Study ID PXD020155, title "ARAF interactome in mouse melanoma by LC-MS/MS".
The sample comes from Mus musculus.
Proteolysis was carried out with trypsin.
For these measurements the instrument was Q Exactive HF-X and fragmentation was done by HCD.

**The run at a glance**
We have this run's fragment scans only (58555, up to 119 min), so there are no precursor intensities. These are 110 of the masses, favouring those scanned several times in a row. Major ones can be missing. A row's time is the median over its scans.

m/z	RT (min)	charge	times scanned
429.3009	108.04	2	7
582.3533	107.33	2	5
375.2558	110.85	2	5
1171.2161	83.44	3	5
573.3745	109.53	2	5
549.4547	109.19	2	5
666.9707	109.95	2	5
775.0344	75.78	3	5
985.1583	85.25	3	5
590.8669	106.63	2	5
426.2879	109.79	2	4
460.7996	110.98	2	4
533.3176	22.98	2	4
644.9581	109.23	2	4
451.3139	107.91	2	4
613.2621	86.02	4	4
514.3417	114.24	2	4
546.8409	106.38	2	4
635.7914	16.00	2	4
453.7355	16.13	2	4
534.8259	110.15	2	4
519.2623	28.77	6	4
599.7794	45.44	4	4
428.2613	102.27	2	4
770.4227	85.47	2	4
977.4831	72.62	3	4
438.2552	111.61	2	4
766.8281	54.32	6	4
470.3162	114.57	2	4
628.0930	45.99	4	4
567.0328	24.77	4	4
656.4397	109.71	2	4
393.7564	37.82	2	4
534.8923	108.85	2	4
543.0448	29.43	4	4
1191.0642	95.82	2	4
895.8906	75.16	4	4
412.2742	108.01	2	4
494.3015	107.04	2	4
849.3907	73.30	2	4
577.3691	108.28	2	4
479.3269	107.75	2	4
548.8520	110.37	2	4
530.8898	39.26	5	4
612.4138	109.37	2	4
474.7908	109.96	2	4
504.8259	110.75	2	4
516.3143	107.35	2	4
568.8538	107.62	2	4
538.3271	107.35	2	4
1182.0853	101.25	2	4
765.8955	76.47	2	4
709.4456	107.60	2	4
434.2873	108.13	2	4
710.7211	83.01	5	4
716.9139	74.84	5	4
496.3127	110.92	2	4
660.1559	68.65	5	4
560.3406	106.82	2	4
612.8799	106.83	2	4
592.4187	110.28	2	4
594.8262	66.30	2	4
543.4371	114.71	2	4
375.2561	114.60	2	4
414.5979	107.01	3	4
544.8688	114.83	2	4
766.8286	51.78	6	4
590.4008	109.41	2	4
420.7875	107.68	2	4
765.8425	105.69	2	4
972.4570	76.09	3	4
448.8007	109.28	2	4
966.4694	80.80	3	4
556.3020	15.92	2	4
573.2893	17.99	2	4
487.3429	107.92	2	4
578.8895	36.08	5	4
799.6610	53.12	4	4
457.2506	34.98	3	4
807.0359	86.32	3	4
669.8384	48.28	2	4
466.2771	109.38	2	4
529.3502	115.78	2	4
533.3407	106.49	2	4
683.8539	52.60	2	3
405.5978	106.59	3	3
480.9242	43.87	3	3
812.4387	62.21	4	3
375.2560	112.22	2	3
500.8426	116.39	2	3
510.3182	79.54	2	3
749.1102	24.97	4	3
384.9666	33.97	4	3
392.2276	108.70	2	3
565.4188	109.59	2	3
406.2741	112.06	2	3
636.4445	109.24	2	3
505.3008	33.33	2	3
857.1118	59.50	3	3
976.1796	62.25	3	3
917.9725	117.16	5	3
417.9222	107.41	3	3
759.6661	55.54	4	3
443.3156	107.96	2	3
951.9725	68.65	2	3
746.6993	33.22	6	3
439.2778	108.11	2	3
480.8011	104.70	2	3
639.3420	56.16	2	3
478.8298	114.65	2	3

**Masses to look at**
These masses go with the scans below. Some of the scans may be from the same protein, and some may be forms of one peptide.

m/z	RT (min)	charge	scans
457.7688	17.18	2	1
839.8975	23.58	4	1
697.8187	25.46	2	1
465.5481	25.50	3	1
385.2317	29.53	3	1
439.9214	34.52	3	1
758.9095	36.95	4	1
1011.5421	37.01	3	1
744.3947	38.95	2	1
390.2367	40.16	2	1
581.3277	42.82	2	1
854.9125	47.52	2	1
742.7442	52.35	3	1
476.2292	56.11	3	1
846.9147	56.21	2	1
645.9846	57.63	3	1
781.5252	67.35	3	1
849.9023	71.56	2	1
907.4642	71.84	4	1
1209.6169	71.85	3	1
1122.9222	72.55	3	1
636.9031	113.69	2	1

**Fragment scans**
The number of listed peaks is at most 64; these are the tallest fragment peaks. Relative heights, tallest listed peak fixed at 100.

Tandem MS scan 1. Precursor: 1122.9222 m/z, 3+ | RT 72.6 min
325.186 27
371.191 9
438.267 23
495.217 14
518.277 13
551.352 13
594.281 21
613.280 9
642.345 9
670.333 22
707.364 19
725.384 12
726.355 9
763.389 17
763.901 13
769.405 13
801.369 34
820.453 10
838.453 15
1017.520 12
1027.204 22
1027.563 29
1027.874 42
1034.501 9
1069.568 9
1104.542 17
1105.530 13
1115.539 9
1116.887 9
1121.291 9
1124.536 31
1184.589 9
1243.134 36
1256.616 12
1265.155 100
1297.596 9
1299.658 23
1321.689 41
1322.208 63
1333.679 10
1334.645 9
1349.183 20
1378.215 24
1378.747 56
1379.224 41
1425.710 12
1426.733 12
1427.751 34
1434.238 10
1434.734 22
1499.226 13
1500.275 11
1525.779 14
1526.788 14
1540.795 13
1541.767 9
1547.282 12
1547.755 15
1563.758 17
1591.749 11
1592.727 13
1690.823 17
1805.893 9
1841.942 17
Leading candidate: ESAPQVLLPEEEKIIVEETKSNGQTVIEEK
Reliability: good, 90%
Annotated peaks: int(PQV) (325.19) | int(PQVL) (438.27) | b5-H2O+ (495.22) | y4+ (518.28) | int(PQVLL) (551.35) | b6-H2O+ (594.28) | int(PEEEK) (613.28) | b7-H2O+ (707.36) | b7+ (725.38) | int(PEEEKI) (726.36) | b8-H2O+ (820.45) | b8+ (838.45) | y9+ (1017.52) | y27+++ (1027.20) | y10+ (1104.54) | p-H2O+++ (1116.89) | y22-NH3++ (1256.62) | y22++ (1265.16) | y23++ (1321.69) | y12+ (1333.68) | y24++ (1378.22) | y25++ (1427.75) | y14+ (1591.75) | y15+ (1690.82)

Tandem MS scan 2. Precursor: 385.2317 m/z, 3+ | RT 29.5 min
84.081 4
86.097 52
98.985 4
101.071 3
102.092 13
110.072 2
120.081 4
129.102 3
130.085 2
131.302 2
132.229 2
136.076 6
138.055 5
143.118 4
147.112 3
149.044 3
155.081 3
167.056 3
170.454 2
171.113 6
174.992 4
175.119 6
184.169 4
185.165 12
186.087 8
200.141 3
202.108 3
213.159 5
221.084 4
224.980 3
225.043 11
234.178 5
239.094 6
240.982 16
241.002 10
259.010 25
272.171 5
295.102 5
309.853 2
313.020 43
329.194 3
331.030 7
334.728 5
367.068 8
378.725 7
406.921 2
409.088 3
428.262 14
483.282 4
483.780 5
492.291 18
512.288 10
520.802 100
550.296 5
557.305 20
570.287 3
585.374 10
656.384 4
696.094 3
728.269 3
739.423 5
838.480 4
Leading candidate: LGQVTLRNPR
Reliability: good, 95%
Annotated peaks: imm. L/I (86.10) | imm. Q (101.07) | a2+ (143.12) | b2+ (171.11) | y1+ (175.12) | int(GQ) (186.09) | y2+ (272.17) | y6++ (378.73) | y7++ (428.26) | y8-H2O++ (483.28) | y8-NH3++ (483.78) | y8++ (492.29) | y9-NH3++ (512.29) | y9++ (520.80) | y6-NH3+ (739.42)

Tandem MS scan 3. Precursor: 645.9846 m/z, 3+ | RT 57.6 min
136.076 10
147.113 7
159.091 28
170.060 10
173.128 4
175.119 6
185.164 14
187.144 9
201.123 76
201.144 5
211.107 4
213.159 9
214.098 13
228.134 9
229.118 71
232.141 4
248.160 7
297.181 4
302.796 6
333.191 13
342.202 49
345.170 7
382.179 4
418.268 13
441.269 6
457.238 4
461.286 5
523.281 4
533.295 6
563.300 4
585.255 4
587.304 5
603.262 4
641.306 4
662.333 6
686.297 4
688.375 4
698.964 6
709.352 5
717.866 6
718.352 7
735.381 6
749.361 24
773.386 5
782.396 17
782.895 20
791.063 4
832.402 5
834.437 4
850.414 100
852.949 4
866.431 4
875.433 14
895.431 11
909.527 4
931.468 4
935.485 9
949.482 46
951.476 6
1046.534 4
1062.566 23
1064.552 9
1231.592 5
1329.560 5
Leading candidate: WWEEERYPEGIKWK
Reliability: good, 90%
Annotated peaks: imm. Y (136.08) | y1+ (147.11) | imm. W (159.09) | y2+ (333.19) | a2+ (345.17) | y3+ (461.29) | y11-NH3++ (709.35) | y11++ (717.87) | y12-H2O++ (773.39) | y12++ (782.40) | y12++ 13C (782.90) | y13-H2O++ (866.43) | y13++ (875.43) | b13++ (895.43)
Probably co-isolated: DILVTSEDGITK (2+), giving b2+ (229.12) | y2+ (248.16) | b3+ (342.20) | y4+ (418.27) | b4+ (441.27) | y5+ (533.30) | y6+ (662.33) | y8+ (850.41) | y9+ (949.48) | y10+ (1062.57)

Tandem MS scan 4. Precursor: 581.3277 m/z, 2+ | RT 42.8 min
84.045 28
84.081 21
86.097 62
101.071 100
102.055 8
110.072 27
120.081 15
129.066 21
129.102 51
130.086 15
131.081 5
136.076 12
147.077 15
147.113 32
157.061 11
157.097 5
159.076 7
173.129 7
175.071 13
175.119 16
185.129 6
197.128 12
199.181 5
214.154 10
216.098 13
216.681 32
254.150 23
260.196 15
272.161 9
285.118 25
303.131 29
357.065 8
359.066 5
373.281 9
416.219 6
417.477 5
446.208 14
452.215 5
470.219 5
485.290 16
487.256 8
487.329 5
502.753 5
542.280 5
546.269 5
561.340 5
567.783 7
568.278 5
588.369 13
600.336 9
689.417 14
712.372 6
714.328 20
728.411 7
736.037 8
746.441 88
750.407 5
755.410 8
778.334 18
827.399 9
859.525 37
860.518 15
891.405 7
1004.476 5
Leading candidate: SSQIGTSQLLK
Reliability: firm, 99%
Annotated peaks: imm. Q-NH3 (84.05) | imm. K-NH3 (84.08) | imm. L/I (86.10) | imm. Q (101.07) | y1-H2O+ (129.10) | y1-NH3+ (130.09) | a2+ (147.08) | y1+ (147.11) | b2-H2O+ (157.06) | b2+ (175.07) | int(IGT-H2O) (254.15) | y2+ (260.20) | int(IGT) (272.16) | b3-H2O+ (285.12) | b3+ (303.13) | y3+ (373.28) | b4+ (416.22) | y9-H2O++ (485.29) | y5+ (588.37) | y6+ (689.42) | y7+ (746.44) | y8+ (859.53)

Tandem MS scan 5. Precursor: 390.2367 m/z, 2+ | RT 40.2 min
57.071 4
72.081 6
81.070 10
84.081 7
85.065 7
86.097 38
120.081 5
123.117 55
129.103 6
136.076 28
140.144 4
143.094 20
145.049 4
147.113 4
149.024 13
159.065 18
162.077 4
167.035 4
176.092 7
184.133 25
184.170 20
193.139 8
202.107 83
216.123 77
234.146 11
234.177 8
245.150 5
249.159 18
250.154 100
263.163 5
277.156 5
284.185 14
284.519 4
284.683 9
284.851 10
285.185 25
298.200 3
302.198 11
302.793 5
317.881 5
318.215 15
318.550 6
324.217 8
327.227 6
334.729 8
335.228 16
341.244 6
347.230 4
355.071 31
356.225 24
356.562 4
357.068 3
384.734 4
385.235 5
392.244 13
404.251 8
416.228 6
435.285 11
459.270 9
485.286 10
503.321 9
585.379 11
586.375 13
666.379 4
Leading candidate: IYVGLSK
Reliability: good, 90%
Annotated peaks: imm. V (72.08) | imm. K-NH3 (84.08) | imm. L/I (86.10) | y1-H2O+ (129.10) | imm. Y (136.08) | y1+ (147.11) | y2+ (234.15) | a2+ (249.16) | b2+ (277.16) | y3+ (347.23) | y4+ (404.25) | y5+ (503.32) | y6+ (666.38)

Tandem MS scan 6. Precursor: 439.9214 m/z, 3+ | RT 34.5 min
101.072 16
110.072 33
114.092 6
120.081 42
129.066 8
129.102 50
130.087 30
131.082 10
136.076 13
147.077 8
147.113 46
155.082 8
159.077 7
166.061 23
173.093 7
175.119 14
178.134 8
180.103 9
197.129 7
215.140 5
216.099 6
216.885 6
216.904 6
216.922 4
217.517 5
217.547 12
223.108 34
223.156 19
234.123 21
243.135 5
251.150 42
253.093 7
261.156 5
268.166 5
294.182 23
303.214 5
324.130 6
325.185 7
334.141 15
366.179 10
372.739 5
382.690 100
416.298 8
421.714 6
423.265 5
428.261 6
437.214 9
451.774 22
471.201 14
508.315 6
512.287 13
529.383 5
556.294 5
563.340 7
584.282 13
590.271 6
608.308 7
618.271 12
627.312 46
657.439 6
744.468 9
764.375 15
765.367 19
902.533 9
Compared with scan 4, this peptide measures about 156.10 Da heavier. Shifted by that mass: that scan's y1+ to 303.21 (y2+ here), y2+ to 416.30 (y3+ here), y3+ to 529.38 (y4+ here), y5+ to 744.47 (y6+ here), y7+ to 902.53 (y8+ here).
Leading candidate: SSQIGTSQLLKR
Reliability: good, 90%
Annotated peaks: imm. Q (101.07) | a2+ (147.08) | y1+ (175.12) | y2+ (303.21) | y6++ (372.74) | y3+ (416.30) | y7++ (423.27) | y8++ (451.77) | y9++ (508.32) | y4+ (529.38) | y10-H2O++ (563.34) | y5+ (657.44) | y6+ (744.47) | y8+ (902.53)
Probably co-isolated: LHDAFFK (2+), giving y1+ (147.11) | b2+ (251.15) | y2+ (294.18) | b3+ (366.18) | b4+ (437.21) | y4+ (512.29) | b5+ (584.28) | y5+ (627.31) | y6+ (764.38)

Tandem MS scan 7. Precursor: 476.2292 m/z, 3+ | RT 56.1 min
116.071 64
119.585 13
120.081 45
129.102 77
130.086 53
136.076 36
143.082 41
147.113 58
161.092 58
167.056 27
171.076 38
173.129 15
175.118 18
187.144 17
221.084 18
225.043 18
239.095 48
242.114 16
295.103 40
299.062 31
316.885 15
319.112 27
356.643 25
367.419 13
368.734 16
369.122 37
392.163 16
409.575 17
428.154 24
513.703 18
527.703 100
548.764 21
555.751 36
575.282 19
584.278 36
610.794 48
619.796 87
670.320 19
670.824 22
Leading candidate: STAALEEDAQILK, carrying a calcium ion in place of two protons (+37.947 Da) at an undetermined site
Reliability: good, 90%
Annotated peaks: y1-H2O+ (129.10) | y1-NH3+ (130.09) | y1+ (147.11) | a2+ (161.09) | b2-H2O+ (171.08) | y3++ (187.14) | b3-H2O+ (242.11) | y9++ (548.76) | y10-H2O++ (575.28) | y10++ (584.28) | y11-H2O++ (610.79) | y11++ (619.80) | y12++ (670.32) | y12++ 13C (670.82)

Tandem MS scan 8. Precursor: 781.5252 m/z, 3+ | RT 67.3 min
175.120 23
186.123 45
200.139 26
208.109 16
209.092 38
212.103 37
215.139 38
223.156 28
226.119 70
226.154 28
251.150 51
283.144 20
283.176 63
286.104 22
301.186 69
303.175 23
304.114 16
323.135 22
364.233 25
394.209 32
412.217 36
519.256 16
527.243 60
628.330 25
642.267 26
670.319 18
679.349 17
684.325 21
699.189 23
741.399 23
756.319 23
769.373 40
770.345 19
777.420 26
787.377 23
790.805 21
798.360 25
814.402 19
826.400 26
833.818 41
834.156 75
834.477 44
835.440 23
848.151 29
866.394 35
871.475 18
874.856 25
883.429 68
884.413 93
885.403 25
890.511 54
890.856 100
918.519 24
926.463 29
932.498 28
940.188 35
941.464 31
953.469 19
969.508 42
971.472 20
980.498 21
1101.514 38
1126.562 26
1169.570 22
Leading candidate: unidentified

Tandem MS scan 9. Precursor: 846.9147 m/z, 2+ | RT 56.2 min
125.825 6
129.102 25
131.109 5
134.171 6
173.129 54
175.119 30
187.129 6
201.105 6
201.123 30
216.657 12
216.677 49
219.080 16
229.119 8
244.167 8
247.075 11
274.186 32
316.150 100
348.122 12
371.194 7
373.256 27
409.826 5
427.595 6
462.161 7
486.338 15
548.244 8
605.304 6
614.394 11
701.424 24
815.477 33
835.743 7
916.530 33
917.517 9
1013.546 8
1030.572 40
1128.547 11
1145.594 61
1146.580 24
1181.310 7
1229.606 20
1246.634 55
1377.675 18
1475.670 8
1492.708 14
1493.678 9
Leading candidate: SLDMTDNTNSQLVVR
Reliability: firm, 99%
Annotated peaks: a2+ (173.13) | y1+ (175.12) | b2+ (201.12) | int(DM-CO) (219.08) | int(LD) (229.12) | int(DM) (247.08) | y2+ (274.19) | b3+ (316.15) | int(DMT) (348.12) | y3+ (373.26) | y4+ (486.34) | b5+ (548.24) | y5+ (614.39) | y6+ (701.42) | y7+ (815.48) | y8+ (916.53) | y9-NH3+ (1013.55) | y9+ (1030.57) | y10-NH3+ (1128.55) | y10+ (1145.59) | y11-NH3+ (1229.61) | y11+ (1246.63) | y12+ (1377.68) | y13-NH3+ (1475.67) | y13+ (1492.71)

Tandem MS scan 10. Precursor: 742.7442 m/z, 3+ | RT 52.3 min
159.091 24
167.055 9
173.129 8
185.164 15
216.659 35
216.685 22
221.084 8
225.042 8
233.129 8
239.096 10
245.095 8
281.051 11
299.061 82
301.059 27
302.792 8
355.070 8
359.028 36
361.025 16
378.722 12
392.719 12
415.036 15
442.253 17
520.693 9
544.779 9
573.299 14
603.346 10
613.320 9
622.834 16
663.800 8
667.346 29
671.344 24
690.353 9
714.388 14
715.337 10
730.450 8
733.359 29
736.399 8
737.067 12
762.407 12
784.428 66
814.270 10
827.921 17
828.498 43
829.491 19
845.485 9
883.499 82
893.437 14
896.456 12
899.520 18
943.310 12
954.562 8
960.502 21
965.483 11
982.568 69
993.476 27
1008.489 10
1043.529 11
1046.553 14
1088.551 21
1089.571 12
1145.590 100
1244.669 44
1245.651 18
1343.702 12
Leading candidate: IRAENSLVVVGGADDNLRISK
Reliability: good, 90%
Annotated peaks: b7++ (392.72) | b8++ (442.25) | y10++ (544.78) | y11++ (573.30) | y12++ (622.83) | b6+ (671.34) | y6+ (730.45) | p-NH3+++ (737.07) | b7+ (784.43) | y7+ (845.49) | b8+ (883.50) | y8+ (960.50) | b9+ (982.57) | y10+ (1088.55) | y11+ (1145.59) | y12+ (1244.67)

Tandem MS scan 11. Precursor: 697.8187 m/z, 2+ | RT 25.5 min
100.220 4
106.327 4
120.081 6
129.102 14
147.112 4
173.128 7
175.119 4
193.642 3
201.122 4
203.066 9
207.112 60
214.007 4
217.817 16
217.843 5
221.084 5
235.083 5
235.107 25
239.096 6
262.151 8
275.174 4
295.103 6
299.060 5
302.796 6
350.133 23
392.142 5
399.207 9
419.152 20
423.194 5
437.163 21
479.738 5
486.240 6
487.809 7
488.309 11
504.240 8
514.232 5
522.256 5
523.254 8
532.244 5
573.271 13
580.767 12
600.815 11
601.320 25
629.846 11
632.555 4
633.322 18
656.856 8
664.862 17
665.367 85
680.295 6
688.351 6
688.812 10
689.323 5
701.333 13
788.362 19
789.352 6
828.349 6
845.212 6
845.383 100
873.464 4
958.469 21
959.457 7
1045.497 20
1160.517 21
Leading candidate: SFDSLGSQSSHSR
Reliability: firm, 99%
Annotated peaks: imm. F (120.08) | int(SL-CO) (173.13) | y1+ (175.12) | int(SL) (201.12) | int(DS) (203.07) | a2+ (207.11) | b2+ (235.11) | y2+ (262.15) | b3+ (350.13) | y3+ (399.21) | b4-H2O+ (419.15) | y8++ (423.19) | b4+ (437.16) | y9++ (479.74) | y4+ (486.24) | y10++ (523.25) | b5-H2O+ (532.24) | y5+ (573.27) | y11++ (580.77) | p-H2O++ (688.81) | y6+ (701.33) | y7+ (788.36) | y8-NH3+ (828.35) | y8+ (845.38) | y9+ (958.47) | y10+ (1045.50) | y11+ (1160.52)

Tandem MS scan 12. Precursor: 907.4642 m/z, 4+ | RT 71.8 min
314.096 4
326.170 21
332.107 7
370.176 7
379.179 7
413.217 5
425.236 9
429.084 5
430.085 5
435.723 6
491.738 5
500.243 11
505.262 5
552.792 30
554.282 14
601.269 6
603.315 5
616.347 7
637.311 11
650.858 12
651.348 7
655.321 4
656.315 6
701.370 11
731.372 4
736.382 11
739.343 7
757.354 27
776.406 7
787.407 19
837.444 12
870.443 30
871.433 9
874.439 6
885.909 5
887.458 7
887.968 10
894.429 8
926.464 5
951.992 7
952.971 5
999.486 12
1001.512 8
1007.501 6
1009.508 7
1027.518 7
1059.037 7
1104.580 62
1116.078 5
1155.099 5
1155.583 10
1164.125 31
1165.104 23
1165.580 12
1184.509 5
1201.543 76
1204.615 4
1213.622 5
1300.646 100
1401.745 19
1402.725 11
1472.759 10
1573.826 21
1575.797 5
Leading candidate: RQQENTIESDVPIDVETVTATPVPLYDNQKAR
Reliability: firm, 99%
Annotated peaks: int(ESD-H2O) (314.10) | int(PID) (326.17) | int(ESD) (332.11) | b6-H2O++ (370.18) | b6++ (379.18) | b3+ (413.22) | int(DVPI) (425.24) | b7++ (435.72) | b8-NH3++ (491.74) | b8++ (500.24) | y9++ (552.79) | int(PIDVE) (554.28) | b10++ (601.27) | y5+ (616.35) | y11++ (650.86) | b5+ (656.32) | y12++ (701.37) | y6+ (731.37) | b6-H2O+ (739.34) | b6+ (757.35) | y21+++ (776.41) | y14++ (787.41) | b7+ (870.44) | y16++ (887.46) | y7+ (894.43) | y17++ (951.99) | b8+ (999.49) | y18++ (1001.51) | y8+ (1007.50) | b18++ (1027.52) | y19++ (1059.04) | y9+ (1104.58) | y21-H2O++ (1155.10) | y21-NH3++ (1155.58) | y21++ (1164.13) | b10-NH3+ (1184.51) | b10+ (1201.54) | y22-H2O++ (1204.62) | y22++ (1213.62) | y12+ (1401.75) | y13+ (1472.76) | y14+ (1573.83)

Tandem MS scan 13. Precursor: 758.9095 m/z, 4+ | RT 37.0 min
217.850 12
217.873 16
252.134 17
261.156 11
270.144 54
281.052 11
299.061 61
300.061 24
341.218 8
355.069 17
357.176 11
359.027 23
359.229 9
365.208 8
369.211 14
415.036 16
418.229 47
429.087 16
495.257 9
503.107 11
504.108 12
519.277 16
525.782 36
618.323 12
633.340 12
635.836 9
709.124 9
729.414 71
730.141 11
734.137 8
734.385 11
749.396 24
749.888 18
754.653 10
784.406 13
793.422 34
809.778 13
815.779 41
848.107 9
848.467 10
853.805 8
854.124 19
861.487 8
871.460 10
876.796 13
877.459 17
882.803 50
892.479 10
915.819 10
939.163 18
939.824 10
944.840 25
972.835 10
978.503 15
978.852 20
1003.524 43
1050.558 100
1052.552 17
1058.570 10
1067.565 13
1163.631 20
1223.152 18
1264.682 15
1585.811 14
Leading candidate: VTSVSNPTIKPHSVPSHTLPSHPLTPSSK
Reliability: firm, 99%
Annotated peaks: b3-H2O+ (270.14) | y7++ (365.21) | b4-H2O+ (369.21) | y4+ (418.23) | y5+ (519.28) | y10++ (525.78) | y7+ (729.41) | y28++++ (734.14) | y28++++ 13C (734.39) | p-NH3++++ (754.65) | y15-H2O++ (784.41) | y15++ (793.42) | y23+++ (815.78) | y8-H2O+ (848.47) | y24+++ (853.81) | y17-H2O++ (877.46) | y25+++ (882.80) | y26+++ (915.82) | y27+++ (944.84) | y28+++ (978.50) | y19++ (1003.52) | y10+ (1050.56) | y20-H2O++ (1058.57) | y20++ (1067.57) | y11+ (1163.63) | y23++ (1223.15) | y12+ (1264.68) | y15+ (1585.81)

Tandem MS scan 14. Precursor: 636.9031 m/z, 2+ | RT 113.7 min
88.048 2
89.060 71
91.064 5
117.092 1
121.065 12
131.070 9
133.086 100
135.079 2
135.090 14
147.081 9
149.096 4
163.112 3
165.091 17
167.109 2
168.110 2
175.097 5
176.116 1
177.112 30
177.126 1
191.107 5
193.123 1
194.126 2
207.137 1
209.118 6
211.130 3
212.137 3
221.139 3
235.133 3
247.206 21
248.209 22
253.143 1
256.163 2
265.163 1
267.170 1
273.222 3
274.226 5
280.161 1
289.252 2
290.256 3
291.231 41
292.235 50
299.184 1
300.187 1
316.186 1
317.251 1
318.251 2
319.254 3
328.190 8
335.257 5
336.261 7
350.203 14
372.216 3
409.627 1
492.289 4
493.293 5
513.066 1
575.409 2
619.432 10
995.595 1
Leading candidate: none found

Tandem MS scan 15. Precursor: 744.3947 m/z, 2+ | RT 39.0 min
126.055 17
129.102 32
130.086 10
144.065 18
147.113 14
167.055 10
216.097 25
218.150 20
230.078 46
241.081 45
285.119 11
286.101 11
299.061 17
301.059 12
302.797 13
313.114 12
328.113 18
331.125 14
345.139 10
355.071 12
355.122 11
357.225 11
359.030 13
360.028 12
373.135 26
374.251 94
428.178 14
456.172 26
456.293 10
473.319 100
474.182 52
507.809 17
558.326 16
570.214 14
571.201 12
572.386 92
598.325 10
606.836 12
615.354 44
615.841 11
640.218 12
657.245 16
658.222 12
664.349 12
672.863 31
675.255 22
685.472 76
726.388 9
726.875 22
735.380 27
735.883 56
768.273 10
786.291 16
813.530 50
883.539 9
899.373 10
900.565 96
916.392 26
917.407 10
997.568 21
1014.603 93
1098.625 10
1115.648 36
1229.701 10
Leading candidate: [Acetyl]-TDNTNSQLVVRAK
Reliability: firm, 99%
Annotated peaks: y1-H2O+ (129.10) | y1-NH3+ (130.09) | b1+ (144.07) | y1+ (147.11) | int(NT) (216.10) | y2+ (218.15) | int(DN) (230.08) | b2-H2O+ (241.08) | int(DNT-H2O) (313.11) | int(DNT) (331.13) | a3+ (345.14) | b3-H2O+ (355.12) | y3-NH3+ (357.23) | b3+ (373.14) | y3+ (374.25) | b4-H2O+ (456.17) | y4-NH3+ (456.29) | y4+ (473.32) | b4+ (474.18) | y9++ (507.81) | y10++ (558.33) | b5-H2O+ (570.21) | b5-NH3+ (571.20) | y5+ (572.39) | y11-NH3++ (606.84) | y11++ (615.35) | b6-H2O+ (657.25) | y12-NH3++ (664.35) | y12++ (672.86) | b6+ (675.26) | y6+ (685.47) | p-NH3++ (735.88) | b7-NH3+ (786.29) | y7+ (813.53) | y8-NH3+ (883.54) | b8-NH3+ (899.37) | y8+ (900.57) | b8+ (916.39) | y9-NH3+ (997.57) | y9+ (1014.60) | y10-NH3+ (1098.63) | y10+ (1115.65) | y11+ (1229.70)

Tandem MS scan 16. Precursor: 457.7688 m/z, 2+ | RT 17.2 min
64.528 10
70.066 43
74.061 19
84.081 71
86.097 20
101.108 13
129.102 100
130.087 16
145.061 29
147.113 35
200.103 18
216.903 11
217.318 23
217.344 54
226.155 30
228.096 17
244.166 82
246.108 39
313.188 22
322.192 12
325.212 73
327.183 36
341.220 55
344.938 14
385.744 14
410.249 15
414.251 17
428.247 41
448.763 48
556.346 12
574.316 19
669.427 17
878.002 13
Leading candidate: SGTLKSPPK
Reliability: firm, 99%
Annotated peaks: imm. P (70.07) | imm. T (74.06) | imm. K-NH3 (84.08) | imm. L/I (86.10) | imm. K (101.11) | y1-H2O+ (129.10) | y1-NH3+ (130.09) | b2+ (145.06) | y1+ (147.11) | y2-H2O+ (226.16) | b3-H2O+ (228.10) | y2+ (244.17) | b3+ (246.11) | int(KSP) (313.19) | b7-H2O++ (327.18) | y3+ (341.22) | y7++ (385.74) | y8++ (414.25) | y4+ (428.25) | p-H2O++ (448.76) | y5+ (556.35) | b6+ (574.32) | y6+ (669.43)

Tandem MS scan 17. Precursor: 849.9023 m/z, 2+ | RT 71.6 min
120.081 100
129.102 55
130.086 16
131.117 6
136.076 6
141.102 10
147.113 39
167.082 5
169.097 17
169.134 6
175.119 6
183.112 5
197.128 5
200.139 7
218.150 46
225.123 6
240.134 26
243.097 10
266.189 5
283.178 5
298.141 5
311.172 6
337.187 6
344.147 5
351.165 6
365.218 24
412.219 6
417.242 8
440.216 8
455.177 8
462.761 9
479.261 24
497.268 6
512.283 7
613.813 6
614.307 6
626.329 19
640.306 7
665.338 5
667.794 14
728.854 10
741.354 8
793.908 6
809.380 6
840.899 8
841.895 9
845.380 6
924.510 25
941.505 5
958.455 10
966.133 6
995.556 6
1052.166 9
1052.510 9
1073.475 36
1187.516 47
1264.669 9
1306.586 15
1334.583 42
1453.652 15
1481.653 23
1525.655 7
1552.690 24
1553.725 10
Leading candidate: [Acetyl]-AETEERSLDNFFAK
Reliability: firm, 99%
Annotated peaks: imm. F (120.08) | y1-H2O+ (129.10) | y1-NH3+ (130.09) | y1+ (147.11) | y2-H2O+ (200.14) | y2+ (218.15) | b2+ (243.10) | b3+ (344.15) | y3+ (365.22) | b4-H2O+ (455.18) | y4+ (512.28) | y10++ (613.81) | y5+ (626.33) | b11++ (667.79) | y12++ (728.85) | y6+ (741.35) | p-H2O++ (840.90) | b8+ (958.46) | b9+ (1073.48) | b10+ (1187.52) | a11+ (1306.59) | b11+ (1334.58) | a12+ (1453.65) | b12+ (1481.65) | b13+ (1552.69)

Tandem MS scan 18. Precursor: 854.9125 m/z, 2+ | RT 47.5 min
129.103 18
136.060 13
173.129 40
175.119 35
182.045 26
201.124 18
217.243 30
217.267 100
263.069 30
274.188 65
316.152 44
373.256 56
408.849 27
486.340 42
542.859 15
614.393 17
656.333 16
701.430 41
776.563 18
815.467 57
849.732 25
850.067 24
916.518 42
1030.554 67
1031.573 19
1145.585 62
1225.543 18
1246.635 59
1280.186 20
Relative to scan 9, this peptide measures about 16.00 Da heavier. Shared peaks include that scan's y4+, y5+, y6+, y7+, y8+, y9+, y10+ and y11+.
Leading candidate: SLDM[Oxidation]TDNTNSQLVVR
Reliability: firm, 99%
Annotated peaks: a2+ (173.13) | y1+ (175.12) | b2+ (201.12) | int(DM[Oxidation]) (263.07) | y2+ (274.19) | b3+ (316.15) | y3+ (373.26) | y4+ (486.34) | y5+ (614.39) | y6+ (701.43) | y7+ (815.47) | y8+ (916.52) | y9+ (1030.55) | y10+ (1145.59) | y11+ (1246.64)

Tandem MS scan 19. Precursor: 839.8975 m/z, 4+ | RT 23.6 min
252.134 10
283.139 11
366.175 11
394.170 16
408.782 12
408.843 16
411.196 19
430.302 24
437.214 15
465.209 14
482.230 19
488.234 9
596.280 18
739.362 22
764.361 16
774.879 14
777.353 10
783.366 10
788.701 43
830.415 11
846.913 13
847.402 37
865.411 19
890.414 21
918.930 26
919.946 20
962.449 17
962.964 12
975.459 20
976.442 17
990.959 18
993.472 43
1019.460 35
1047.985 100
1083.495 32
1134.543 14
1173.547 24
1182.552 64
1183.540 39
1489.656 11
Leading candidate: AGPNAAGGPATQPTAGGGSGSGSASGSASSGERPKEASK
Reliability: good, 90%
Annotated peaks: int(PNA) (283.14) | b5-NH3+ (394.17) | b5+ (411.20) | b6-NH3+ (465.21) | b6+ (482.23) | b8+ (596.28) | y15++ (739.36) | b10+ (764.36) | y16++ (774.88) | y27+++ (788.70) | y18++ (846.91) | b11-H2O+ (847.40) | b11+ (865.41) | y19++ (890.41) | y20++ (918.93) | y21++ (962.45) | b12-H2O+ (975.46) | b12-NH3+ (976.44) | y22++ (990.96) | b12+ (993.47) | y23++ (1019.46) | y24++ (1047.99) | y25++ (1083.50) | b14-H2O+ (1173.55) | y27++ (1182.55)

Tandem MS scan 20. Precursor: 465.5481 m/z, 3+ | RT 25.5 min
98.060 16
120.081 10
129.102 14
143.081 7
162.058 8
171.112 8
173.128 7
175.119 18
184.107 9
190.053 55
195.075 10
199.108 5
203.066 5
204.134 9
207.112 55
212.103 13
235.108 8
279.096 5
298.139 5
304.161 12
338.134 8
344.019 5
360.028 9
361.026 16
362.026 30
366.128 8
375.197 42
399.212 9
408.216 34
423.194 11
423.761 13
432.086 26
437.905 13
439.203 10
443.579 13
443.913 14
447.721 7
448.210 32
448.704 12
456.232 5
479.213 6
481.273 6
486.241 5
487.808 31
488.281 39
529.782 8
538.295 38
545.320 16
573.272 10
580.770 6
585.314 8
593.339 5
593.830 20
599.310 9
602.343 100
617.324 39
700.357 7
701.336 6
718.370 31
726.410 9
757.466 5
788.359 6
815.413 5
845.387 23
Same neutral mass as scan 11, in a different charge state and at about the same time. The peaks in common include that scan's y3+, y4+, y5+, y6+, y7+, y8+, y8++ and y11++.
Leading candidate: SFDSLGSQSSHSR
Reliability: firm, 99%
Annotated peaks: imm. F (120.08) | y1+ (175.12) | a2+ (207.11) | b2+ (235.11) | y3+ (399.21) | y8++ (423.19) | y4+ (486.24) | y5+ (573.27) | y11++ (580.77) | y6+ (701.34) | y7+ (788.36) | y8+ (845.39)
Probably co-isolated: NPTELAER (2+), giving b2+ (212.10) | y2+ (304.16) | y3+ (375.20) | y4+ (488.28) | y5+ (617.32) | y6+ (718.37)

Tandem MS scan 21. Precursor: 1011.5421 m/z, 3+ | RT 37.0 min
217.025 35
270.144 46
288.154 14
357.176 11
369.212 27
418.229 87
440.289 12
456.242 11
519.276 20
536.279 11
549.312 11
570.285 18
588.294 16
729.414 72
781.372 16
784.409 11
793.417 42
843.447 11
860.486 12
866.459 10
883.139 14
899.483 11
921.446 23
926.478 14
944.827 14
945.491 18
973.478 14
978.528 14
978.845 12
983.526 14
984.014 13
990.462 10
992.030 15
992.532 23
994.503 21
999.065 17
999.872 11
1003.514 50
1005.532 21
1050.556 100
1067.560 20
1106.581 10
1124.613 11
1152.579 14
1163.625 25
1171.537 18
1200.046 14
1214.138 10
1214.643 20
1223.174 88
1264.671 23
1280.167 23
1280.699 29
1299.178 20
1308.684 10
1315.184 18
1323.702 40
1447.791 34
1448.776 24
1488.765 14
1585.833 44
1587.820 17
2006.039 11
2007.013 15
Same neutral mass as scan 13, at another charge and at about the same time. The peaks in common include that scan's y11+, y12+, y15+, y15++, y19++, y20++, y23++ and y27+++.
Leading candidate: VTSVSNPTIKPHSVPSHTLPSHPLTPSSK
Reliability: firm, 99%
Annotated peaks: b3-H2O+ (270.14) | b3+ (288.15) | b4-H2O+ (369.21) | y4+ (418.23) | b5-H2O+ (456.24) | y5+ (519.28) | int(PSHTL) (536.28) | b6-H2O+ (570.29) | b6+ (588.29) | y7+ (729.41) | y15-H2O++ (784.41) | y15++ (793.42) | y8+ (866.46) | b9+ (899.48) | b18-H2O++ (926.48) | y27+++ (944.83) | b19-NH3++ (983.53) | b19++ (992.03) | b19++ 13C (992.53) | y19-H2O++ (994.50) | y19++ (1003.51) | p-H2O+++ (1005.53) | y10+ (1050.56) | y20++ (1067.56) | b11+ (1124.61) | y11+ (1163.63) | y23-H2O++ (1214.14) | y23-NH3++ (1214.64) | y23++ (1223.17) | y12+ (1264.67) | y24++ (1280.17) | b25-H2O++ (1299.18) | y25-NH3++ (1315.18) | y25++ (1323.70) | b14+ (1447.79) | y14+ (1488.77) | y15+ (1585.83) | y19+ (2006.04)

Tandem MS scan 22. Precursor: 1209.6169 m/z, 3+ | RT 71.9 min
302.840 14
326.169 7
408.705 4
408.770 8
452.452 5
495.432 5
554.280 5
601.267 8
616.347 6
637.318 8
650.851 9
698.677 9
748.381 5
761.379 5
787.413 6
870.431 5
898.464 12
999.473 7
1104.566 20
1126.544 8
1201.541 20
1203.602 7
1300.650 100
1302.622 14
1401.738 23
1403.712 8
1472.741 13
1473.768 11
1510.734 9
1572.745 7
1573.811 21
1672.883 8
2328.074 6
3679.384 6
Same neutral mass as scan 12, in a different charge state and at about the same time. Recurring here: that scan's b10+, b10++, y5+, y9+, y11++, y12+, y14+ and y14++.
Leading candidate: RQQENTIESDVPIDVETVTATPVPLYDNQKAR
Reliability: good, 90%
Annotated peaks: int(PID) (326.17) | int(PIDVE) (554.28) | b10++ (601.27) | y5+ (616.35) | y11++ (650.85) | y14++ (787.41) | b7+ (870.43) | b8+ (999.47) | y9+ (1104.57) | b10+ (1201.54) | p-H2O+++ (1203.60) | y12+ (1401.74) | b13+ (1510.73) | y14+ (1573.81) | y15+ (1672.88)

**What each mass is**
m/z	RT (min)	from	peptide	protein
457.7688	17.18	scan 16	SGTLKSPPK	Arhgef7
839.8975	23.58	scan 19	AGPNAAGGPATQPTAGGGSGSGSASGSASSGERPKEASK	Kif3c
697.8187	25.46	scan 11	SFDSLGSQSSHSR	Arhgef7
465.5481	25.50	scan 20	SFDSLGSQSSHSR	Arhgef7
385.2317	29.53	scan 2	LGQVTLRNPR	Kif3c
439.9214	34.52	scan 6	SSQIGTSQLLKR	Kansl3
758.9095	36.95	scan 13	VTSVSNPTIKPHSVPSHTLPSHPLTPSSK	Arhgef7
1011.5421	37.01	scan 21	VTSVSNPTIKPHSVPSHTLPSHPLTPSSK	Arhgef7
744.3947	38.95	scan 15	[Acetyl]-TDNTNSQLVVRAK	Arhgef7
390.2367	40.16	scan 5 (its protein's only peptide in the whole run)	IYVGLSK	Smarca5 (rests on one peptide)
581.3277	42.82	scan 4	SSQIGTSQLLK	Kansl3
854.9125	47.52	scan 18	SLDM[Oxidation]TDNTNSQLVVR	Arhgef7
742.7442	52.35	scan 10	IRAENSLVVVGGADDNLRISK	Kansl3
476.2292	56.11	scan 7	STAALEEDAQILK and a calcium ion in place of two protons (+37.947 Da), position not fixed by the fragments	Arhgef7 (or a close relative)
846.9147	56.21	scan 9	SLDMTDNTNSQLVVR	Arhgef7
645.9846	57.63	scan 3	WWEEERYPEGIKWK	Top1
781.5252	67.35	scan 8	not assigned	-
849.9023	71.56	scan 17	[Acetyl]-AETEERSLDNFFAK	Cdv3
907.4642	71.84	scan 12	RQQENTIESDVPIDVETVTATPVPLYDNQKAR	Kansl3
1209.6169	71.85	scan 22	RQQENTIESDVPIDVETVTATPVPLYDNQKAR	Kansl3
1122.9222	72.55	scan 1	ESAPQVLLPEEEKIIVEETKSNGQTVIEEK	Arhgef7
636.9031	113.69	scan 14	not assigned	-

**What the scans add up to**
- Scans 1, 7, 9, 11, 13, 15, 16, 18, 20 and 21: 7 peptides of Rho guanine nucleotide exchange factor 7 (Arhgef7, Q9ES28). These scans cover residues 132-144, 155-171, 231-239, 558-586, 682-694 and 775-804 of its 862 residues. 1 of the peptides could also come from a close relative.
- Scans 2 and 19: 2 peptides of Kinesin-like protein KIF3C (Kif3c, O35066). These scans cover residues 39-48 and 256-294 of its 796 residues.
- Scans 4, 6, 10, 12 and 22: 4 peptides of KAT8 regulatory NSL complex subunit 3 (Kansl3, A2RSY1). These scans cover residues 66-97, 423-443 and 554-565 of its 903 residues.